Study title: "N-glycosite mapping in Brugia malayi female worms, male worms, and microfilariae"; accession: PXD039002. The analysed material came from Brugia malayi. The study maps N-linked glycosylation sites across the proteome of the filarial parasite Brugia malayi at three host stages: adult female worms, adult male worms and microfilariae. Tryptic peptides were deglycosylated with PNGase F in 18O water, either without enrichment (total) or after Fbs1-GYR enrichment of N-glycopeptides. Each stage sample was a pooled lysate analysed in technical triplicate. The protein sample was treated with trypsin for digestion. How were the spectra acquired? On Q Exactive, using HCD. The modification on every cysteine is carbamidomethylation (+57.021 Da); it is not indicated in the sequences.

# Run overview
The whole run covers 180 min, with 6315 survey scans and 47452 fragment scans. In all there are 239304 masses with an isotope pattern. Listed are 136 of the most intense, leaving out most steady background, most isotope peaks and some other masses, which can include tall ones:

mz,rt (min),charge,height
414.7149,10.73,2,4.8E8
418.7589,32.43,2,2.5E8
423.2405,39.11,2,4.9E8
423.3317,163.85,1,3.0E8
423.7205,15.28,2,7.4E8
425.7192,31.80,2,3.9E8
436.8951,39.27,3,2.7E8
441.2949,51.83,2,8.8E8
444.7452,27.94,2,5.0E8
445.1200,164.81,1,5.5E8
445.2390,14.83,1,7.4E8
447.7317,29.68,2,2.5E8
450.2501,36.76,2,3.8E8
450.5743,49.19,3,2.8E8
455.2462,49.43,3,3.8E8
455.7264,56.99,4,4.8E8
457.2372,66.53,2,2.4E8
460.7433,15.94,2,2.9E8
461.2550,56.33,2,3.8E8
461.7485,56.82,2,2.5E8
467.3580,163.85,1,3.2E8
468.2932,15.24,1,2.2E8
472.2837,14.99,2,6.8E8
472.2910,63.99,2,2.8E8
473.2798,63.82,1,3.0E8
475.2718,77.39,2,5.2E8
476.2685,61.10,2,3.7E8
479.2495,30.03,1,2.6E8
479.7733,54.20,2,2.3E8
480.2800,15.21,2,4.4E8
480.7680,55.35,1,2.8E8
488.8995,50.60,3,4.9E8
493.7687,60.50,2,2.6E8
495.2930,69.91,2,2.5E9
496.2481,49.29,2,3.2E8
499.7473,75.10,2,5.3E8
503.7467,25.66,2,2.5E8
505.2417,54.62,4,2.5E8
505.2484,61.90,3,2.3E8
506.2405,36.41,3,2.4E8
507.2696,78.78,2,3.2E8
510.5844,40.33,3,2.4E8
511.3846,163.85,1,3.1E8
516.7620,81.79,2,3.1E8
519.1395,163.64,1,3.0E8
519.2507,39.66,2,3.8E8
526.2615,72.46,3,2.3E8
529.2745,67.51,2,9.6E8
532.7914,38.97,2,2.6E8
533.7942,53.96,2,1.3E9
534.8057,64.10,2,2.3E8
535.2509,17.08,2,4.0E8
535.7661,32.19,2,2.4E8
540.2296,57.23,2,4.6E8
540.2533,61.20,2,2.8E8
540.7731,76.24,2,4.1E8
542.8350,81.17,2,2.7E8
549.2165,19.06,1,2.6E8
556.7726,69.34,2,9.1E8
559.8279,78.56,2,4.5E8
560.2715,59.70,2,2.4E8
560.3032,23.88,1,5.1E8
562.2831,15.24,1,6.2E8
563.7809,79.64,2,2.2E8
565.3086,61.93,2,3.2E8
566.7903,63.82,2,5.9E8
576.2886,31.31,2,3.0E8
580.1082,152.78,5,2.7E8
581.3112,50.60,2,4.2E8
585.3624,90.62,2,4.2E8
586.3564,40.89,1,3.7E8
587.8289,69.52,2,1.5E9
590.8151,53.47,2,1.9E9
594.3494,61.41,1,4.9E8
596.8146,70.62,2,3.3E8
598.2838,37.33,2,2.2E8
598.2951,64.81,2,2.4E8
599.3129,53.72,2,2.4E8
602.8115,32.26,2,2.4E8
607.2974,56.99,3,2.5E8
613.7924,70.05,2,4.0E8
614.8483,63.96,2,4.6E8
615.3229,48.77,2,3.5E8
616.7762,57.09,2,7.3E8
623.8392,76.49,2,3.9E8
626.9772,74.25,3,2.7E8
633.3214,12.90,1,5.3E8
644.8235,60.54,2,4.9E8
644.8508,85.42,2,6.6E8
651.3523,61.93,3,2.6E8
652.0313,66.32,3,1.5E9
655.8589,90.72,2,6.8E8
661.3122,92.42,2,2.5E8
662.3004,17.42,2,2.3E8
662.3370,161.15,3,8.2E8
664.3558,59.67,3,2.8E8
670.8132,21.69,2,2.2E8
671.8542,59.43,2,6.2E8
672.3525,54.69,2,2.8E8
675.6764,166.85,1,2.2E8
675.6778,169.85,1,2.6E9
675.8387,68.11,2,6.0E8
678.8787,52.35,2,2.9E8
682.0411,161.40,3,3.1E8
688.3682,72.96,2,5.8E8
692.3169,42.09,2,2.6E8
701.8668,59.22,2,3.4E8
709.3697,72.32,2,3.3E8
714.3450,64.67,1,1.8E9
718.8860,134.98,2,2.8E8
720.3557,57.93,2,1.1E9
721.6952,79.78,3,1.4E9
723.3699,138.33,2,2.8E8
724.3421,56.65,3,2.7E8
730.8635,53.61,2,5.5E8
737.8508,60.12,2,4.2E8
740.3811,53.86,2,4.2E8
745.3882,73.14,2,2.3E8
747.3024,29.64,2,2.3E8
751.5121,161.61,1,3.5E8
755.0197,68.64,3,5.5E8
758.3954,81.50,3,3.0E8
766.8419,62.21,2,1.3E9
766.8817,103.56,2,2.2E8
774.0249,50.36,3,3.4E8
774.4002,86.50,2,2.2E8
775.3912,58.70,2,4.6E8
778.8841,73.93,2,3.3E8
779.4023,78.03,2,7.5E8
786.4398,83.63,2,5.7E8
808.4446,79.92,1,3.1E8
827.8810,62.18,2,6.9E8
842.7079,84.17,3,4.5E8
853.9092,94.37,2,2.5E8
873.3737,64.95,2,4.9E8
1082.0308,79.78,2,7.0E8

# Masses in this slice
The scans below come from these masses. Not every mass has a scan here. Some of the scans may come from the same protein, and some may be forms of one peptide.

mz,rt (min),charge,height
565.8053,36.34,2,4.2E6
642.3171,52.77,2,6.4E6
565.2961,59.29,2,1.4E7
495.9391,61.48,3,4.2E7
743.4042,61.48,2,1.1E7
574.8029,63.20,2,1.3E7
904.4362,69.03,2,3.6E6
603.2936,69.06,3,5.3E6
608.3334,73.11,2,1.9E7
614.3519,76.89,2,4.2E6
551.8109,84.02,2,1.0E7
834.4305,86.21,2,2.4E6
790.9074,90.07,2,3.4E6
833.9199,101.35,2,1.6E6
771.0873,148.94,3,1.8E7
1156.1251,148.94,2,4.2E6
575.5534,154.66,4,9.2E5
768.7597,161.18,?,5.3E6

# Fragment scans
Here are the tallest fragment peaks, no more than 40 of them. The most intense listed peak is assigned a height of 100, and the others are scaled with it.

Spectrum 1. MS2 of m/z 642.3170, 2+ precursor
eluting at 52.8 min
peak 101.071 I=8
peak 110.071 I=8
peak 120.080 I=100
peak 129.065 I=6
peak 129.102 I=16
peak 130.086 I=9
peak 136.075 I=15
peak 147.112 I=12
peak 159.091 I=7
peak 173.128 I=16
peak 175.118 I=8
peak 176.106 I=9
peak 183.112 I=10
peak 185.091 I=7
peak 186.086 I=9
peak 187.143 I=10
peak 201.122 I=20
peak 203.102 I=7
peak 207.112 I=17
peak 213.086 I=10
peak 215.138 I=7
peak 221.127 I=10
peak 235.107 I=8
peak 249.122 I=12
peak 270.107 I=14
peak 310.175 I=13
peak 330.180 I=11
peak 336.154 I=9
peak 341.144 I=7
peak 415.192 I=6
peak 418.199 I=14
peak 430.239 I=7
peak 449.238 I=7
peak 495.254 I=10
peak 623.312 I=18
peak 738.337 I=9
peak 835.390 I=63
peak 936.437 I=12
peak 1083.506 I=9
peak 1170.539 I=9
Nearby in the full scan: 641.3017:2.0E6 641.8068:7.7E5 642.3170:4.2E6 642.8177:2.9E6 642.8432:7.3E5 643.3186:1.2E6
Identified fragments:
  147.112 y1 +K
  310.175 y2 +Y
  495.254 y4 +GQ
  623.312 y6 +GA
  738.337 y7 +D
  835.390 y8 +P
  418.199 y8++
  936.437 y9 +T
  1083.506 y10 +F
  1170.539 y11 +S
  201.122 b2 +IS
  449.238 b4 +FT
  129.102 y1-H2O
  130.086 y1-NH3
  183.112 b2-H2O
  330.180 b3-H2O
  173.128 a2
  129.065 internal GA
  185.091 internal PD-CO
  186.086 internal GQ
  207.112 internal SF-CO
  213.086 internal PD
  221.127 internal FT-CO
  235.107 internal SF
  249.122 internal FT
  270.107 internal PDG
  336.154 internal SFT
  341.144 internal PDGA
  101.071 imm Q
  120.080 imm F
  136.075 imm Y
Potential peptides:
1. ISFTPDGAGQYK [0.99]
Source protein: BMA-FLN-2, isoform a (bma-fln-2, A0A0H5S7S3)

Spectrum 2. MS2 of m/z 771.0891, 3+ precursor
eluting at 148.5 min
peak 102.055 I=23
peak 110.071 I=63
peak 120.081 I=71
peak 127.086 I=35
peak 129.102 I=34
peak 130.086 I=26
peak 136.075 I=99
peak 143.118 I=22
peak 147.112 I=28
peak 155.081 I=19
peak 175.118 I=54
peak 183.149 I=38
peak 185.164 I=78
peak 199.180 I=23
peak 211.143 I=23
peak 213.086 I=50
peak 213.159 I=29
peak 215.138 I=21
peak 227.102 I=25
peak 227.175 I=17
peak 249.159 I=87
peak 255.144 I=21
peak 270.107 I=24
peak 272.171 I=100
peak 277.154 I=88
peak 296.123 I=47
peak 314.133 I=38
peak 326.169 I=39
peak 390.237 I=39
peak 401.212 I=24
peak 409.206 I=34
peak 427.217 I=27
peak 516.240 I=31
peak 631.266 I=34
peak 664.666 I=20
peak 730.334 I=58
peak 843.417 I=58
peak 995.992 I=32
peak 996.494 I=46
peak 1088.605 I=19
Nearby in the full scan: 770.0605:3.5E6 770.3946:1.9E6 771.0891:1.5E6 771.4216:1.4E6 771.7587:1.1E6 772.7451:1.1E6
Identified fragments:
  175.118 y1 +R
  272.171 y2 +P
  401.212 y3 +E
  516.240 y4 +D
  631.266 y5 +D
  730.334 y6 +V
  843.417 y7 +L
  277.154 b2 +YI
  390.237 b3 +I
  255.144 y2-NH3
  249.159 a2
  183.149 internal LP-CO
  185.164 internal LV-CO
  199.180 internal II-CO
  211.143 internal LP
  213.086 internal PD
  213.159 internal LV
  215.138 internal TI
  227.102 internal EP
  227.175 internal II
  296.123 internal PDT-H2O
  314.133 internal PDT
  326.169 internal LPD
  427.217 internal LPDT
  102.055 imm E
  136.075 imm Y
Potential peptides:
1. YIILPDTIPLDTLLVDDEPR [0.90]
Source protein: Small nuclear ribonucleoprotein Sm D1 (Bma-snr-3, A0A0J9XYF9)

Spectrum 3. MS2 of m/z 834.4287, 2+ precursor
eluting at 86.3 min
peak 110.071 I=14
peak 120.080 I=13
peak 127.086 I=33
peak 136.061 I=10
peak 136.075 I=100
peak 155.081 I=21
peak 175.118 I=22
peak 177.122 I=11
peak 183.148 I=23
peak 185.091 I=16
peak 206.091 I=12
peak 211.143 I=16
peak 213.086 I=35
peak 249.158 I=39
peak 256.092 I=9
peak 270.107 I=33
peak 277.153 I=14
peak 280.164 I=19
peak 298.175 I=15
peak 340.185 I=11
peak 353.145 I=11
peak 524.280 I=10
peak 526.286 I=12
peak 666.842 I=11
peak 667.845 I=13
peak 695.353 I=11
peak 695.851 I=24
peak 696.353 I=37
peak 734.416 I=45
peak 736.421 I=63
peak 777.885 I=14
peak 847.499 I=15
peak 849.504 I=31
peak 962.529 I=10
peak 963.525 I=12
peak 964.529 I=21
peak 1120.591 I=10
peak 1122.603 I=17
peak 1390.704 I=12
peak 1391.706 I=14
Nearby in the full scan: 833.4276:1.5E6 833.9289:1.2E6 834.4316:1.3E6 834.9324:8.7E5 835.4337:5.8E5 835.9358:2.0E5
Identified fragments:
  175.118 y1 +R
  524.280 y4 +SVY
  734.416 y6 +PI
  847.499 y7 +L
  962.529 y8 +D
  1120.591 y10 +GT
  666.842 y12++ +PD
  695.353 y13++ +G
  277.153 b2 +IY
  249.158 a2
  270.107 internal GPD
  280.164 internal PIS-H2O
  298.175 internal PIS
  136.075 imm Y
  695.851 y13++ 13C
  696.353 y13++ 13C2
  963.525 y8 13C
  964.529 y8 13C2
Potential peptides:
1. IYGPDGTDLPISVYR picked at isotope +2 [0.99]
Source protein: BMA-FLN-2, isoform a (bma-fln-2, A0A0H5S7S3)

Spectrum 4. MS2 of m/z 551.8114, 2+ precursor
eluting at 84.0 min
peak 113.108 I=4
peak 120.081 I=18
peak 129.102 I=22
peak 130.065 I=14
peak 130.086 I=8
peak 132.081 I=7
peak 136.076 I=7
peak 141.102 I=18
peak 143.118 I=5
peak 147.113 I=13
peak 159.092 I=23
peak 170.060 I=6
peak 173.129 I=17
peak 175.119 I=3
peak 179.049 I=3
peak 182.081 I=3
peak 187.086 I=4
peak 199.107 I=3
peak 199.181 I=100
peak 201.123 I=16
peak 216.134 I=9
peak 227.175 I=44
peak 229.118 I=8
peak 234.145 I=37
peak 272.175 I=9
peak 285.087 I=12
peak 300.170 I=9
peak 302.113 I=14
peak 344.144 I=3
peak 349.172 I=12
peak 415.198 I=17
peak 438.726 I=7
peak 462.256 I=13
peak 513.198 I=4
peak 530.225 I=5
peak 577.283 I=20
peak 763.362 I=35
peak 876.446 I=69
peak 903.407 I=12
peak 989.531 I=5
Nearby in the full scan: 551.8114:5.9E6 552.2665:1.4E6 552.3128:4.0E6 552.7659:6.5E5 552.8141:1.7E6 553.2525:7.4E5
Identified fragments:
  147.113 y1 +K
  234.145 y2 +S
  349.172 y3 +D
  462.256 y4 +L
  577.283 y5 +D
  763.362 y6 +W
  876.446 y7 +I
  438.726 y7++
  989.531 y8 +I
  227.175 b2 +II
  129.102 y1-H2O
  130.086 y1-NH3
  216.134 y2-H2O
  199.181 a2
  201.123 internal DL-CO
  229.118 internal DL
  272.175 internal IW-CO
  300.170 internal IW
  302.113 internal WD
  344.144 internal DLD
  415.198 internal IWD
  530.225 internal WDLD
  159.092 imm W
Potential peptides:
1. IIIWDLDSK [0.99]
Source protein: BMA-UNC-37, isoform b (bma-unc-37, A0A0I9NBE0)

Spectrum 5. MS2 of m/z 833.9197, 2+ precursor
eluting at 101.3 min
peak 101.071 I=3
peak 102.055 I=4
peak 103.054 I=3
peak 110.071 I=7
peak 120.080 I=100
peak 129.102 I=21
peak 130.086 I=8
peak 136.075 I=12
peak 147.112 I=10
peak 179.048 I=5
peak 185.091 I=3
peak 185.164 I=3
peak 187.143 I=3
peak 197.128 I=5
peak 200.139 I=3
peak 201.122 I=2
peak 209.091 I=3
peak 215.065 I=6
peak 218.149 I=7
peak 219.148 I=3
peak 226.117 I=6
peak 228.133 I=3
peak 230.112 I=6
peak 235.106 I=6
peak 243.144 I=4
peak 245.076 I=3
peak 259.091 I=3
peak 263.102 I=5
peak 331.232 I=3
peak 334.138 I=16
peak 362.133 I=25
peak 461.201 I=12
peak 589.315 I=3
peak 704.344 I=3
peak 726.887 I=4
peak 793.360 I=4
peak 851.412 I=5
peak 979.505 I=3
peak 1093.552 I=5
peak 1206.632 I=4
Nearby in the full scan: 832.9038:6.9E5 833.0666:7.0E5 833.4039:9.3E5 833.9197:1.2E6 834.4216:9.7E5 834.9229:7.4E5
Identified fragments:
  147.112 y1 +K
  218.149 y2 +A
  331.232 y3 +L
  589.315 y5 +EE
  704.344 y6 +D
  851.412 y7 +F
  979.505 y8 +K
  1093.552 y9 +N
  1206.632 y10 +I
  726.887 y12++ +FV
  215.065 b2 +[Acetyl]-GD
  362.133 b3 +F
  461.201 b4 +V
  129.102 y1-H2O
  130.086 y1-NH3
  200.139 y2-H2O
  201.122 y2-NH3
  334.138 a3
  228.133 internal IN
  235.106 internal DF-CO
  243.144 internal NK
  245.076 internal DE
  259.091 internal EE
  263.102 internal DF
  102.055 imm E
  120.080 imm F
Potential peptides:
1. [Acetyl]-GDFVINKFDEELAK [0.99]
Source protein: Probable prefoldin subunit 6 (bma-pfd-6, A0A0H5SK16)

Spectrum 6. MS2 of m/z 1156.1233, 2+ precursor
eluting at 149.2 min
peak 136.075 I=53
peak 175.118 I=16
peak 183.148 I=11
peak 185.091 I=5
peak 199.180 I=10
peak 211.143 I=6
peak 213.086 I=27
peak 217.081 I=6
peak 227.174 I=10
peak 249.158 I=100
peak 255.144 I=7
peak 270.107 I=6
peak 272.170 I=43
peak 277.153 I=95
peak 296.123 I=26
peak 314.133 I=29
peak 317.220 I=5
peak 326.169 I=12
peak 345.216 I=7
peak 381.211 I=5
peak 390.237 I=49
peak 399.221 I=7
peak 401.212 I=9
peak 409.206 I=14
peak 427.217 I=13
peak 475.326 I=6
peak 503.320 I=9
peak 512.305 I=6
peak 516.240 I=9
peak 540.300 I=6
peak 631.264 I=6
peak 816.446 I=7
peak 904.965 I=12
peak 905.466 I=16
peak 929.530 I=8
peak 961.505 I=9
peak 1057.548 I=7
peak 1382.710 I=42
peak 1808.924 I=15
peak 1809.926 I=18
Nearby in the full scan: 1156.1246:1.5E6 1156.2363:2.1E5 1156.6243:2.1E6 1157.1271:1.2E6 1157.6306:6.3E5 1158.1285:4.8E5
Same neutral mass as scan 2, at another charge. The peaks in common include that scan's b2, b3, y1, y2, y3, y4 and y5.
Identified fragments:
  175.118 y1 +R
  272.170 y2 +P
  401.212 y3 +E
  516.240 y4 +D
  631.264 y5 +D
  1057.548 y9
  1382.710 y12 +PLD
  1808.924 y16
  904.965 y16++
  961.505 y17++ +L
  277.153 b2 +YI
  390.237 b3 +I
  503.320 b4 +L
  816.446 b7 +PDT
  929.530 b8 +I
  255.144 y2-NH3
  249.158 a2
  475.326 a4
  183.148 internal LP-CO
  185.091 internal PD-CO
  199.180 internal II-CO
  211.143 internal LP
  213.086 internal PD
  217.081 internal DT
  227.174 internal II
  296.123 internal PDT-H2O
  314.133 internal PDT
  326.169 internal LPD
  427.217 internal LPDT
  540.300 internal PLDTL
  136.075 imm Y
  905.466 y16++ 13C
  1809.926 y16 13C
Potential peptides:
1. YIILPDTIPLDTLLVDDEPR [0.99]
Source protein: Small nuclear ribonucleoprotein Sm D1 (Bma-snr-3, A0A0J9XYF9)

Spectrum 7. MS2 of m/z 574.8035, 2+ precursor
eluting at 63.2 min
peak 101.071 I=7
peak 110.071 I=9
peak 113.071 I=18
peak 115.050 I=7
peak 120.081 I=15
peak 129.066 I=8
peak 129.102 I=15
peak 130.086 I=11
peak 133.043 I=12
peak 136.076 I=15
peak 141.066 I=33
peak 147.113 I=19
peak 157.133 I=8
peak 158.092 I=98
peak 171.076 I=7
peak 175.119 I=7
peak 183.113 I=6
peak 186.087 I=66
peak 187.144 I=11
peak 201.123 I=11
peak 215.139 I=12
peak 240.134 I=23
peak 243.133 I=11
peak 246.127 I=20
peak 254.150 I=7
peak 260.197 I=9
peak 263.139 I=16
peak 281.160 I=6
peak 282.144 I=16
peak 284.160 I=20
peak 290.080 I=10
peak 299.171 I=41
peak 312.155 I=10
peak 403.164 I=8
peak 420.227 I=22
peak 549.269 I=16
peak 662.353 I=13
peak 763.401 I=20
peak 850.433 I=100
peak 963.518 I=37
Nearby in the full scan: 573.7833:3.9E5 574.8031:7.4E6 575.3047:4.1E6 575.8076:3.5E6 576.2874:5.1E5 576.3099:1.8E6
Identified fragments:
  147.113 y1 +K
  260.197 y2 +L
  420.227 y3 +C
  549.269 y4 +E
  662.353 y5 +L
  763.401 y6 +T
  850.433 y7 +S
  963.518 y8 +I
  186.087 b2 +NA
  299.171 b3 +I
  129.102 y1-H2O
  130.086 y1-NH3
  281.160 b3-H2O
  282.144 b3-NH3
  158.092 a2
  183.113 internal IS-H2O
  187.144 internal TL-CO
  201.123 internal IS
  215.139 internal TL
  243.133 internal LE
  290.080 internal EC
  403.164 internal LEC
  133.043 imm C(cam)
Potential peptides:
1. NAISTLECLK [0.99]
Source protein: BMA-UNC-37, isoform b (bma-unc-37, A0A0I9NBE0)

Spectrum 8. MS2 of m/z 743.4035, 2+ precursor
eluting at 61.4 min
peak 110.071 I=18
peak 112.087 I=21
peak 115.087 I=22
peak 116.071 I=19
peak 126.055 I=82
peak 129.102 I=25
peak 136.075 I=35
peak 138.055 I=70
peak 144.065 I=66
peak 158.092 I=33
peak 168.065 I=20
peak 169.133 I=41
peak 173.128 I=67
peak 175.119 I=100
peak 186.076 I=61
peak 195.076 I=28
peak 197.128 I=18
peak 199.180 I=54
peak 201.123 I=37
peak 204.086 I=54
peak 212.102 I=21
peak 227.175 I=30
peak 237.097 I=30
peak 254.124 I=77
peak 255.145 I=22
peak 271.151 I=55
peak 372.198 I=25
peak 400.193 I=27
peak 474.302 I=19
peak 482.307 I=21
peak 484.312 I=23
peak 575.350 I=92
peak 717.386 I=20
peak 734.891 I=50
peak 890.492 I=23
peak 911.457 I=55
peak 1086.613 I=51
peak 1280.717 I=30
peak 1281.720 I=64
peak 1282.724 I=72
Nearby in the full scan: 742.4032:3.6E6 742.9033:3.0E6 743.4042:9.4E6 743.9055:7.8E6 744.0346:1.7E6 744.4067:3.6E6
Identified fragments:
  175.119 y1 +R
  575.350 y5
  890.492 y8 +SLD
  1086.613 y10 +PV
  271.151 b2 +NR
  400.193 b3 +E
  911.457 b8
  158.092 y1-NH3
  254.124 b2-NH3
  372.198 a3
  734.891 prec-NH3++
  112.087 imm R-NH3
Potential peptides:
1. NREPVSLDSLSIR [0.90]
Source protein: Small nuclear ribonucleoprotein Sm D1 (Bma-snr-3, A0A0J9XYF9)

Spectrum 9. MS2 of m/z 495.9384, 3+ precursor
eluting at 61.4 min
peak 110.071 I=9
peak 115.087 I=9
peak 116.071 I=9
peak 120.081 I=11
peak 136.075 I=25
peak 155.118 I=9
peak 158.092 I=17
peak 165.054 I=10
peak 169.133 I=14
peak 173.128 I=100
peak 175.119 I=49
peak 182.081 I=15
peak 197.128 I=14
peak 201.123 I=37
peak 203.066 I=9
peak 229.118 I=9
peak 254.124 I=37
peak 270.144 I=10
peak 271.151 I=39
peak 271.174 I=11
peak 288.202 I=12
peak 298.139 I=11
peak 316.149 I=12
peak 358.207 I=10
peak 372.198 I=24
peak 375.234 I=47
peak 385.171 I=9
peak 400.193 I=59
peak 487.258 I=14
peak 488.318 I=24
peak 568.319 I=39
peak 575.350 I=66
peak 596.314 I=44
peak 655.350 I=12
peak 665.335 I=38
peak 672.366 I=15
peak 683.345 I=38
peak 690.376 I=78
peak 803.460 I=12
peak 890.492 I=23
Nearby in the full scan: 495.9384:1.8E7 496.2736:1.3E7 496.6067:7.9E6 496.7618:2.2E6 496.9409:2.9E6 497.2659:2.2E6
Same neutral mass as scan 8, at another charge and at about the same time. Shared peaks include scan 8's b2, b3, y1, y5 and y8.
Identified fragments:
  175.119 y1 +R
  288.202 y2 +I
  375.234 y3 +S
  488.318 y4 +L
  575.350 y5 +S
  690.376 y6 +D
  803.460 y7 +L
  890.492 y8 +S
  271.151 b2 +NR
  400.193 b3 +E
  596.314 b5 +PV
  683.345 b6 +S
  158.092 y1-NH3
  271.174 y2-NH3
  358.207 y3-NH3
  672.366 y6-H2O
  254.124 b2-NH3
  665.335 b6-H2O
  372.198 a3
  568.319 a5
  655.350 a6
  169.133 internal PV-CO
  173.128 internal SL-CO
  197.128 internal PV
  201.123 internal SL
  203.066 internal DS
  229.118 internal LD
  298.139 internal SLD-H2O
  316.149 internal SLD
Potential peptides:
1. NREPVSLDSLSIR [0.99]
Source protein: Small nuclear ribonucleoprotein Sm D1 (Bma-snr-3, A0A0J9XYF9)

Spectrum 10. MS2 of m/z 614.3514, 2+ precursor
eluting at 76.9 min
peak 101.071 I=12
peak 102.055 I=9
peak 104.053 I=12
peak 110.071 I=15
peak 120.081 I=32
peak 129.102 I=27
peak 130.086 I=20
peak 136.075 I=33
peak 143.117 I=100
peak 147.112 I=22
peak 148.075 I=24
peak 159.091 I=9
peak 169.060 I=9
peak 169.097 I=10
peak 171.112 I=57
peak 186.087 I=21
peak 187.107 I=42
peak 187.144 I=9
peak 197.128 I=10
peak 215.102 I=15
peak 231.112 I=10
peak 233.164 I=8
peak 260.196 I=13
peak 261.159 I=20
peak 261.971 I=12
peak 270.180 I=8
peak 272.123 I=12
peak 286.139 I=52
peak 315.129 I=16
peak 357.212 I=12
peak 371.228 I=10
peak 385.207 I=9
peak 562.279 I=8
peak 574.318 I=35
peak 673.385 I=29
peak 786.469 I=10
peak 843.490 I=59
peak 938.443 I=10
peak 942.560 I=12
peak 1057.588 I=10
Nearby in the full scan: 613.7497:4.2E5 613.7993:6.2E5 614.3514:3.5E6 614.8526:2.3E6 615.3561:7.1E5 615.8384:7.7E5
Identified fragments:
  147.112 y1 +K
  260.196 y2 +L
  574.318 y5 +GQE
  673.385 y6 +V
  786.469 y7 +L
  843.490 y8 +G
  942.560 y9 +V
  1057.588 y10 +D
  171.112 b2 +GL
  286.139 b3 +D
  385.207 b4 +V
  129.102 y1-H2O
  130.086 y1-NH3
  371.228 y3-H2O
  143.117 a2
  357.212 a4
  186.087 internal GQ
  187.107 internal DV-CO
  215.102 internal DV
  270.180 internal VGL
  272.123 internal DVG
  315.129 internal GQE
  101.071 imm Q
  102.055 imm E
Potential peptides:
1. GLDVGLVGQELK [0.99]
Source protein: BMA-FLN-2, isoform a (bma-fln-2, A0A0H5S7S3)

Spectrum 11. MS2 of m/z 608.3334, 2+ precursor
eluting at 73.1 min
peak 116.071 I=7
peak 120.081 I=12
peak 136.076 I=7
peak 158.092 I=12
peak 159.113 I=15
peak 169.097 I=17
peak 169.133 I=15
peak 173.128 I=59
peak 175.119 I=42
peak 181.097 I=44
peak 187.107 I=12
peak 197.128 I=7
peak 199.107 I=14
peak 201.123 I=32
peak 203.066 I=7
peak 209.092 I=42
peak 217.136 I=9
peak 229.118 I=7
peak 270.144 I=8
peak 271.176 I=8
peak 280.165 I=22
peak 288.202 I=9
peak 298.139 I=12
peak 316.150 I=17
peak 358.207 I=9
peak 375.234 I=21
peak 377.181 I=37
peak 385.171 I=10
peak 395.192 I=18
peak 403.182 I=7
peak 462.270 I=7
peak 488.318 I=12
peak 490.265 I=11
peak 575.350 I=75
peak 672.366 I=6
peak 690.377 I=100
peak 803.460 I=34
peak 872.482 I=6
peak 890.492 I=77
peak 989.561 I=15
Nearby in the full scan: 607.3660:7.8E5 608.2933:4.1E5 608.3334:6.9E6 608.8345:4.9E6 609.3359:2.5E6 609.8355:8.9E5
Relative to scan 8, this peptide measures about 270.14 Da lighter. The peaks in common include that scan's y1, y5 and y8.
Identified fragments:
  175.119 y1 +R
  288.202 y2 +I
  375.234 y3 +S
  488.318 y4 +L
  575.350 y5 +S
  690.377 y6 +D
  803.460 y7 +L
  890.492 y8 +S
  989.561 y9 +V
  158.092 y1-NH3
  271.176 y2-NH3
  358.207 y3-NH3
  672.366 y6-H2O
  872.482 y8-H2O
  209.092 b2-H2O
  395.192 b4-H2O
  199.107 a2
  159.113 internal VS-CO
  169.097 internal VS-H2O
  169.133 internal PV-CO
  173.128 internal SL-CO
  187.107 internal VS
  197.128 internal PV
  201.123 internal SL
  203.066 internal DS
  229.118 internal LD
  298.139 internal SLD-H2O
  316.150 internal SLD
  403.182 internal SLDS
Potential peptides:
1. EPVSLDSLSIR [0.99]
Source protein: Small nuclear ribonucleoprotein Sm D1 (Bma-snr-3, A0A0J9XYF9)

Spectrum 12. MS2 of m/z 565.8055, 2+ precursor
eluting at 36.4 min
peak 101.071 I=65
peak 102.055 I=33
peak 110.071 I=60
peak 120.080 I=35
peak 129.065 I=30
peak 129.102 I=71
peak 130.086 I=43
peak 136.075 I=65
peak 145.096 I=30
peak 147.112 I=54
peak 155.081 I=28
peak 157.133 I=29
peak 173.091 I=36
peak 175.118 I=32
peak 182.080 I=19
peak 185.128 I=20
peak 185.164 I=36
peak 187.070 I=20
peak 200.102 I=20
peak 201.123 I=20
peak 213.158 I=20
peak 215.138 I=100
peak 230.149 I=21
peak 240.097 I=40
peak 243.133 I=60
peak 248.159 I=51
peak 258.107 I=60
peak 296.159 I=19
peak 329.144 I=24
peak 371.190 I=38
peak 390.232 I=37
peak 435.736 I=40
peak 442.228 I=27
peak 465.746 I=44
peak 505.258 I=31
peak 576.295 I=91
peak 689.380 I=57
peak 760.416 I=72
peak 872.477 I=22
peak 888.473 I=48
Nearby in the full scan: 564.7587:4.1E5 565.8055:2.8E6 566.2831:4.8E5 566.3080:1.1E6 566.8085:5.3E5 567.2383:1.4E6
Identified fragments:
  147.112 y1 +K
  248.159 y2 +T
  390.232 y4 +AA
  505.258 y5 +D
  576.295 y6 +A
  689.380 y7 +I
  760.416 y8 +A
  888.473 y9 +Q
  243.133 b2 +LE
  371.190 b3 +Q
  442.228 b4 +A
  129.102 y1-H2O
  130.086 y1-NH3
  230.149 y2-H2O
  435.736 y9-H2O++
  215.138 a2
  145.096 internal AT-CO
  155.081 internal AT-H2O
  157.133 internal AI-CO
  173.091 internal AT
  185.128 internal AI
  187.070 internal AD
  200.102 internal QA
  240.097 internal EQ-H2O
  258.107 internal EQ
  329.144 internal EQA
  101.071 imm Q
  102.055 imm E
Potential peptides:
1. LEQAIADAATK [0.99]
Source protein: Probable prefoldin subunit 6 (bma-pfd-6, A0A0H5SK16)

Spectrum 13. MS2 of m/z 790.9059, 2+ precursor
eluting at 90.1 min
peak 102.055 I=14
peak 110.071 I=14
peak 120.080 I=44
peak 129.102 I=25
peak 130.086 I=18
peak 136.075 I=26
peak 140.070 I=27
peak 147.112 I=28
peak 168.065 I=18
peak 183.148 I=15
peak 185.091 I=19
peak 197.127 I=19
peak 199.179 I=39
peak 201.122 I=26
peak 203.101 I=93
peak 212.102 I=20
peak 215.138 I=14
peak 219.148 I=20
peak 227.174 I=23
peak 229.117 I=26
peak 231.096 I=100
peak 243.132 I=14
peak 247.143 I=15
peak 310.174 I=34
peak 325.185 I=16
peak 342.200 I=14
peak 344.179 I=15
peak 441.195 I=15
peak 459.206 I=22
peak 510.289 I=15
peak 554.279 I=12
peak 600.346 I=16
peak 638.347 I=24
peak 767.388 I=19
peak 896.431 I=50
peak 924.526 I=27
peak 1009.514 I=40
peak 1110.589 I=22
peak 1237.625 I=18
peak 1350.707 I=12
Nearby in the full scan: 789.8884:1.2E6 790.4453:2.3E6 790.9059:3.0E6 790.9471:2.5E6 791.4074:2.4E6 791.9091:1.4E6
Identified fragments:
  147.112 y1 +K
  310.174 y2 +Y
  510.289 y4 +TV
  638.347 y6 +GA
  767.388 y7 +E
  896.431 y8 +E
  1009.514 y9 +L
  1237.625 y11 +DL
  1350.707 y12 +L
  231.096 b2 +TE
  344.179 b3 +L
  459.206 b4 +D
  129.102 y1-H2O
  130.086 y1-NH3
  441.195 b4-H2O
  554.279 b5-H2O
  203.101 a2
  199.179 internal LL-CO
  201.122 internal TV
  215.138 internal EL-CO
  227.174 internal LL
  229.117 internal LD
  243.132 internal EL
  342.200 internal LDL
  102.055 imm E
  136.075 imm Y
Potential peptides:
1. TELDLLEEGATVYK [0.99]
Source protein: Probable prefoldin subunit 6 (bma-pfd-6, A0A0H5SK16)

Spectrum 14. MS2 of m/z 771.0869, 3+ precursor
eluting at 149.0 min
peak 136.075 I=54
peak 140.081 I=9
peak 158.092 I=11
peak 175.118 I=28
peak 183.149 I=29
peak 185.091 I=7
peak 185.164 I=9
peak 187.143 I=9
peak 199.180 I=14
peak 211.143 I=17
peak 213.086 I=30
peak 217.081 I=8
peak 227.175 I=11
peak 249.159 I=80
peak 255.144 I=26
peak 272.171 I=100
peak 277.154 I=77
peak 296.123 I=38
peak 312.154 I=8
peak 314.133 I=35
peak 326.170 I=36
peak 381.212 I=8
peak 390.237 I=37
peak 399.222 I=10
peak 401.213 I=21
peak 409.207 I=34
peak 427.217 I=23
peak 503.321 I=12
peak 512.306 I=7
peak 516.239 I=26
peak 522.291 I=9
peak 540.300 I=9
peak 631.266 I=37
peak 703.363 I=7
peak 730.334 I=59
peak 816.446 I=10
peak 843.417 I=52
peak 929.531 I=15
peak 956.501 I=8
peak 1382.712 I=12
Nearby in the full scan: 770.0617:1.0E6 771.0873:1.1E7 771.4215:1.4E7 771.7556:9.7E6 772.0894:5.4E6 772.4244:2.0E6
Same precursor as scan 2. Recurring here: scan 2's b3, y1, y2, y3, y4, y5, y6 and y7.
Identified fragments:
  175.118 y1 +R
  272.171 y2 +P
  401.213 y3 +E
  516.239 y4 +D
  631.266 y5 +D
  730.334 y6 +V
  843.417 y7 +L
  956.501 y8 +L
  1382.712 y12
  277.154 b2 +YI
  390.237 b3 +I
  503.321 b4 +L
  816.446 b7 +PDT
  929.531 b8 +I
  158.092 y1-NH3
  255.144 y2-NH3
  249.159 a2
  183.149 internal LP-CO
  185.091 internal PD-CO
  199.180 internal II-CO
  211.143 internal LP
  213.086 internal PD
  217.081 internal DT
  227.175 internal II
  296.123 internal PDT-H2O
  314.133 internal PDT
  326.170 internal LPD
  427.217 internal LPDT
  540.300 internal PLDTL
  136.075 imm Y
Potential peptides:
1. YIILPDTIPLDTLLVDDEPR [0.99]
Source protein: Small nuclear ribonucleoprotein Sm D1 (Bma-snr-3, A0A0J9XYF9)

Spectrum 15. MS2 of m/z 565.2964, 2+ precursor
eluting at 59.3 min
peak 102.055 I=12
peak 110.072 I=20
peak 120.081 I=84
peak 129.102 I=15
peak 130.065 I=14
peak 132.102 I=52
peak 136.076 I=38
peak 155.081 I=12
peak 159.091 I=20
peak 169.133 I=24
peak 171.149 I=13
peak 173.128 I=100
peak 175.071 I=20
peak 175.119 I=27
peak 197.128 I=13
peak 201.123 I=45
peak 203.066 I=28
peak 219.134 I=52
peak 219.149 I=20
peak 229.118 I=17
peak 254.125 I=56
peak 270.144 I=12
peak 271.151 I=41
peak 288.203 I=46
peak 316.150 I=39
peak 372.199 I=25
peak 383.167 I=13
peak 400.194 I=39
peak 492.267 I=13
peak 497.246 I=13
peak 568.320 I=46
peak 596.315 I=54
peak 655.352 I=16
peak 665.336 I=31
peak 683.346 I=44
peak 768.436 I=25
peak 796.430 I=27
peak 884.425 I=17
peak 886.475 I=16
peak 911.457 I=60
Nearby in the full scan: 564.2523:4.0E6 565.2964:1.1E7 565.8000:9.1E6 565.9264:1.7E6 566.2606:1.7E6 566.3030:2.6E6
Relative to scan 8, the neutral mass is about 356.21 Da lighter. The peaks in common include that scan's b2, b3 and b8. Moved by the same mass: scan 8's y5 to 219.134 (y2 here).
Identified fragments:
  132.102 y1 +L
  219.134 y2 +S
  271.151 b2 +NR
  400.194 b3 +E
  497.246 b4 +P
  596.315 b5 +V
  683.346 b6 +S
  796.430 b7 +L
  911.457 b8 +D
  201.123 y2-H2O
  316.150 y3-H2O
  254.125 b2-NH3
  383.167 b3-NH3
  665.336 b6-H2O
  372.199 a3
  568.320 a5
  655.352 a6
  768.436 a7
  169.133 internal PV-CO
  175.071 internal DS-CO
  197.128 internal PV
  203.066 internal DS
  229.118 internal LD
  102.055 imm E
Potential peptides:
1. NREPVSLDSL [0.99]
Source protein: Small nuclear ribonucleoprotein Sm D1 (Bma-snr-3, A0A0J9XYF9)

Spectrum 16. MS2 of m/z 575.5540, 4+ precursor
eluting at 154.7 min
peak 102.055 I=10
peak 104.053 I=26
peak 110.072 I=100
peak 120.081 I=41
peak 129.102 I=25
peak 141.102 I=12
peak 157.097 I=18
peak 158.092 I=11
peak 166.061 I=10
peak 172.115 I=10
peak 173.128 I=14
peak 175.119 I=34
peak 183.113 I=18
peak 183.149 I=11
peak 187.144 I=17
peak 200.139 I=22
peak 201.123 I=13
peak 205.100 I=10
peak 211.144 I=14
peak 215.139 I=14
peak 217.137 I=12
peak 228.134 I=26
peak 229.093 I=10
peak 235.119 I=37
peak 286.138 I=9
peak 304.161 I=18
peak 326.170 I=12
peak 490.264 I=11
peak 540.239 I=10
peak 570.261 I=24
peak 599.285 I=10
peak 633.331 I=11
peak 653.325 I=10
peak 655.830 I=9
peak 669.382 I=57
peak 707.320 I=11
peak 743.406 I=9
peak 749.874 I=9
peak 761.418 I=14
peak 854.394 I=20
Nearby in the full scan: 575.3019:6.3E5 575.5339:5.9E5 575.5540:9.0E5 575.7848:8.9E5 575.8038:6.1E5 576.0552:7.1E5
Identified fragments:
  175.119 y1 +R
  304.161 y2 +E
  570.261 y4 +HE
  707.320 y5 +H
  854.394 y6 +F
  599.285 y9++ +ETI
  655.830 y10++ +L
  490.264 b4
  761.418 b7 +IGT
  158.092 y1-NH3
  211.144 b2-NH3
  743.406 b7-H2O
  187.144 internal TL-CO
  200.139 internal LN-CO
  215.139 internal TL
  228.134 internal LN
  286.138 internal DIG
  102.055 imm E
  110.072 imm H
  120.081 imm F
Potential peptides:
1. KVFDIGTLNLETIFHHEER picked at isotope +1 [0.99]
Source protein: Bm2964 (Bm2964, A0A0I9N5M5)

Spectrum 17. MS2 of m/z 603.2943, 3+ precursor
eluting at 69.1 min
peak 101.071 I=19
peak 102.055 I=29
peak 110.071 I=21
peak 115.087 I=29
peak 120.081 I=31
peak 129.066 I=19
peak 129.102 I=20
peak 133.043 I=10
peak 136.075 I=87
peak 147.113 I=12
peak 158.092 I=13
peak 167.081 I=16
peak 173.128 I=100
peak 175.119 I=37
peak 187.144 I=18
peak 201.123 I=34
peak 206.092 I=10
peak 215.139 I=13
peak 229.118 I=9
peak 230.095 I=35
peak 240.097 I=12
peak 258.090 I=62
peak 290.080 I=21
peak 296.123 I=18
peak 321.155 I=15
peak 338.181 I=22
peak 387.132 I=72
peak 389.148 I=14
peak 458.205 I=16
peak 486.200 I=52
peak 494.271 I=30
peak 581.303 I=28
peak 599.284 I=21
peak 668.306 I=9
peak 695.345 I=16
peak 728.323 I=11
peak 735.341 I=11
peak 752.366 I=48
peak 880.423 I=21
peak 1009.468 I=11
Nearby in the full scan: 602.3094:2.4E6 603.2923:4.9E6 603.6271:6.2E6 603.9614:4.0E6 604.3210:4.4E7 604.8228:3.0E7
Identified fragments:
  175.119 y1 +R
  338.181 y2 +Y
  494.271 y4 +GV
  581.303 y5 +S
  695.345 y6 +N
  752.366 y7 +G
  880.423 y8 +Q
  1009.468 y9 +E
  201.123 b2 +SL
  458.205 b4 +PC
  158.092 y1-NH3
  321.155 y2-NH3
  735.341 y7-NH3
  668.306 b6-H2O
  173.128 a2
  229.118 internal EV
  230.095 internal PC-CO
  258.090 internal PC
  290.080 internal CE
  387.132 internal PCE
  389.148 internal CEV
  486.200 internal PCEV
  599.284 internal PCEVL
  728.323 internal PCEVLE
  101.071 imm Q
  102.055 imm E
  133.043 imm C(cam)
  136.075 imm Y
Potential peptides:
1. SLPCEVLEQGNSGVYR [0.99]
Source protein: BMA-FLN-2, isoform a (bma-fln-2, A0A0H5S7S3)

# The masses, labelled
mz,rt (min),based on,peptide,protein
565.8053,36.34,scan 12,LEQAIADAATK,bma-pfd-6
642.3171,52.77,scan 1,ISFTPDGAGQYK,bma-fln-2
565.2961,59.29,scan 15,NREPVSLDSL,Bma-snr-3
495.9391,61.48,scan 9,NREPVSLDSLSIR,Bma-snr-3
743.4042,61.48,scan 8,NREPVSLDSLSIR,Bma-snr-3
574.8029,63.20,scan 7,NAISTLECLK,bma-unc-37
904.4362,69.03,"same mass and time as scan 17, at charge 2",SLPCEVLEQGNSGVYR,bma-fln-2
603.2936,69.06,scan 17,SLPCEVLEQGNSGVYR,bma-fln-2
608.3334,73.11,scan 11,EPVSLDSLSIR,Bma-snr-3
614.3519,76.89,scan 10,GLDVGLVGQELK,bma-fln-2
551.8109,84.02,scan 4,IIIWDLDSK,bma-unc-37
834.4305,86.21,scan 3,IYGPDGTDLPISVYR picked at isotope +2,bma-fln-2
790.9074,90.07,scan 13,TELDLLEEGATVYK,bma-pfd-6
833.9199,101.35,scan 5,[Acetyl]-GDFVINKFDEELAK,bma-pfd-6
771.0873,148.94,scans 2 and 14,YIILPDTIPLDTLLVDDEPR,Bma-snr-3
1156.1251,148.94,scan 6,YIILPDTIPLDTLLVDDEPR,Bma-snr-3
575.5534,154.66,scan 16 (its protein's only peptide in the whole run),KVFDIGTLNLETIFHHEER picked at isotope +1,Bm2964 (A0A0I9N5M5) (rests on one peptide)
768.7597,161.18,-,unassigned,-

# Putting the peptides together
- Scans 1, 3, 10 and 17: 4 peptides of BMA-FLN-2, isoform a (bma-fln-2, A0A0H5S7S3). These scans cover residues 107-118, 141-168 and 438-452 of its 3006 residues.
- Scans 2, 6, 8, 9, 11, 14 and 15: 4 peptides of Small nuclear ribonucleoprotein Sm D1 (Bma-snr-3, A0A0J9XYF9). These scans cover residues 49-61 and 67-86 of its 123 residues.
- Scans 4 and 7: 2 peptides of BMA-UNC-37, isoform b (bma-unc-37, A0A0I9NBE0). These scans cover residues 395-404 and 471-479 of its 643 residues.
- Scans 5, 12 and 13: 3 peptides of Probable prefoldin subunit 6 (bma-pfd-6, A0A0H5SK16). These scans cover residues 2-15, 45-58 and 90-100 of its 122 residues.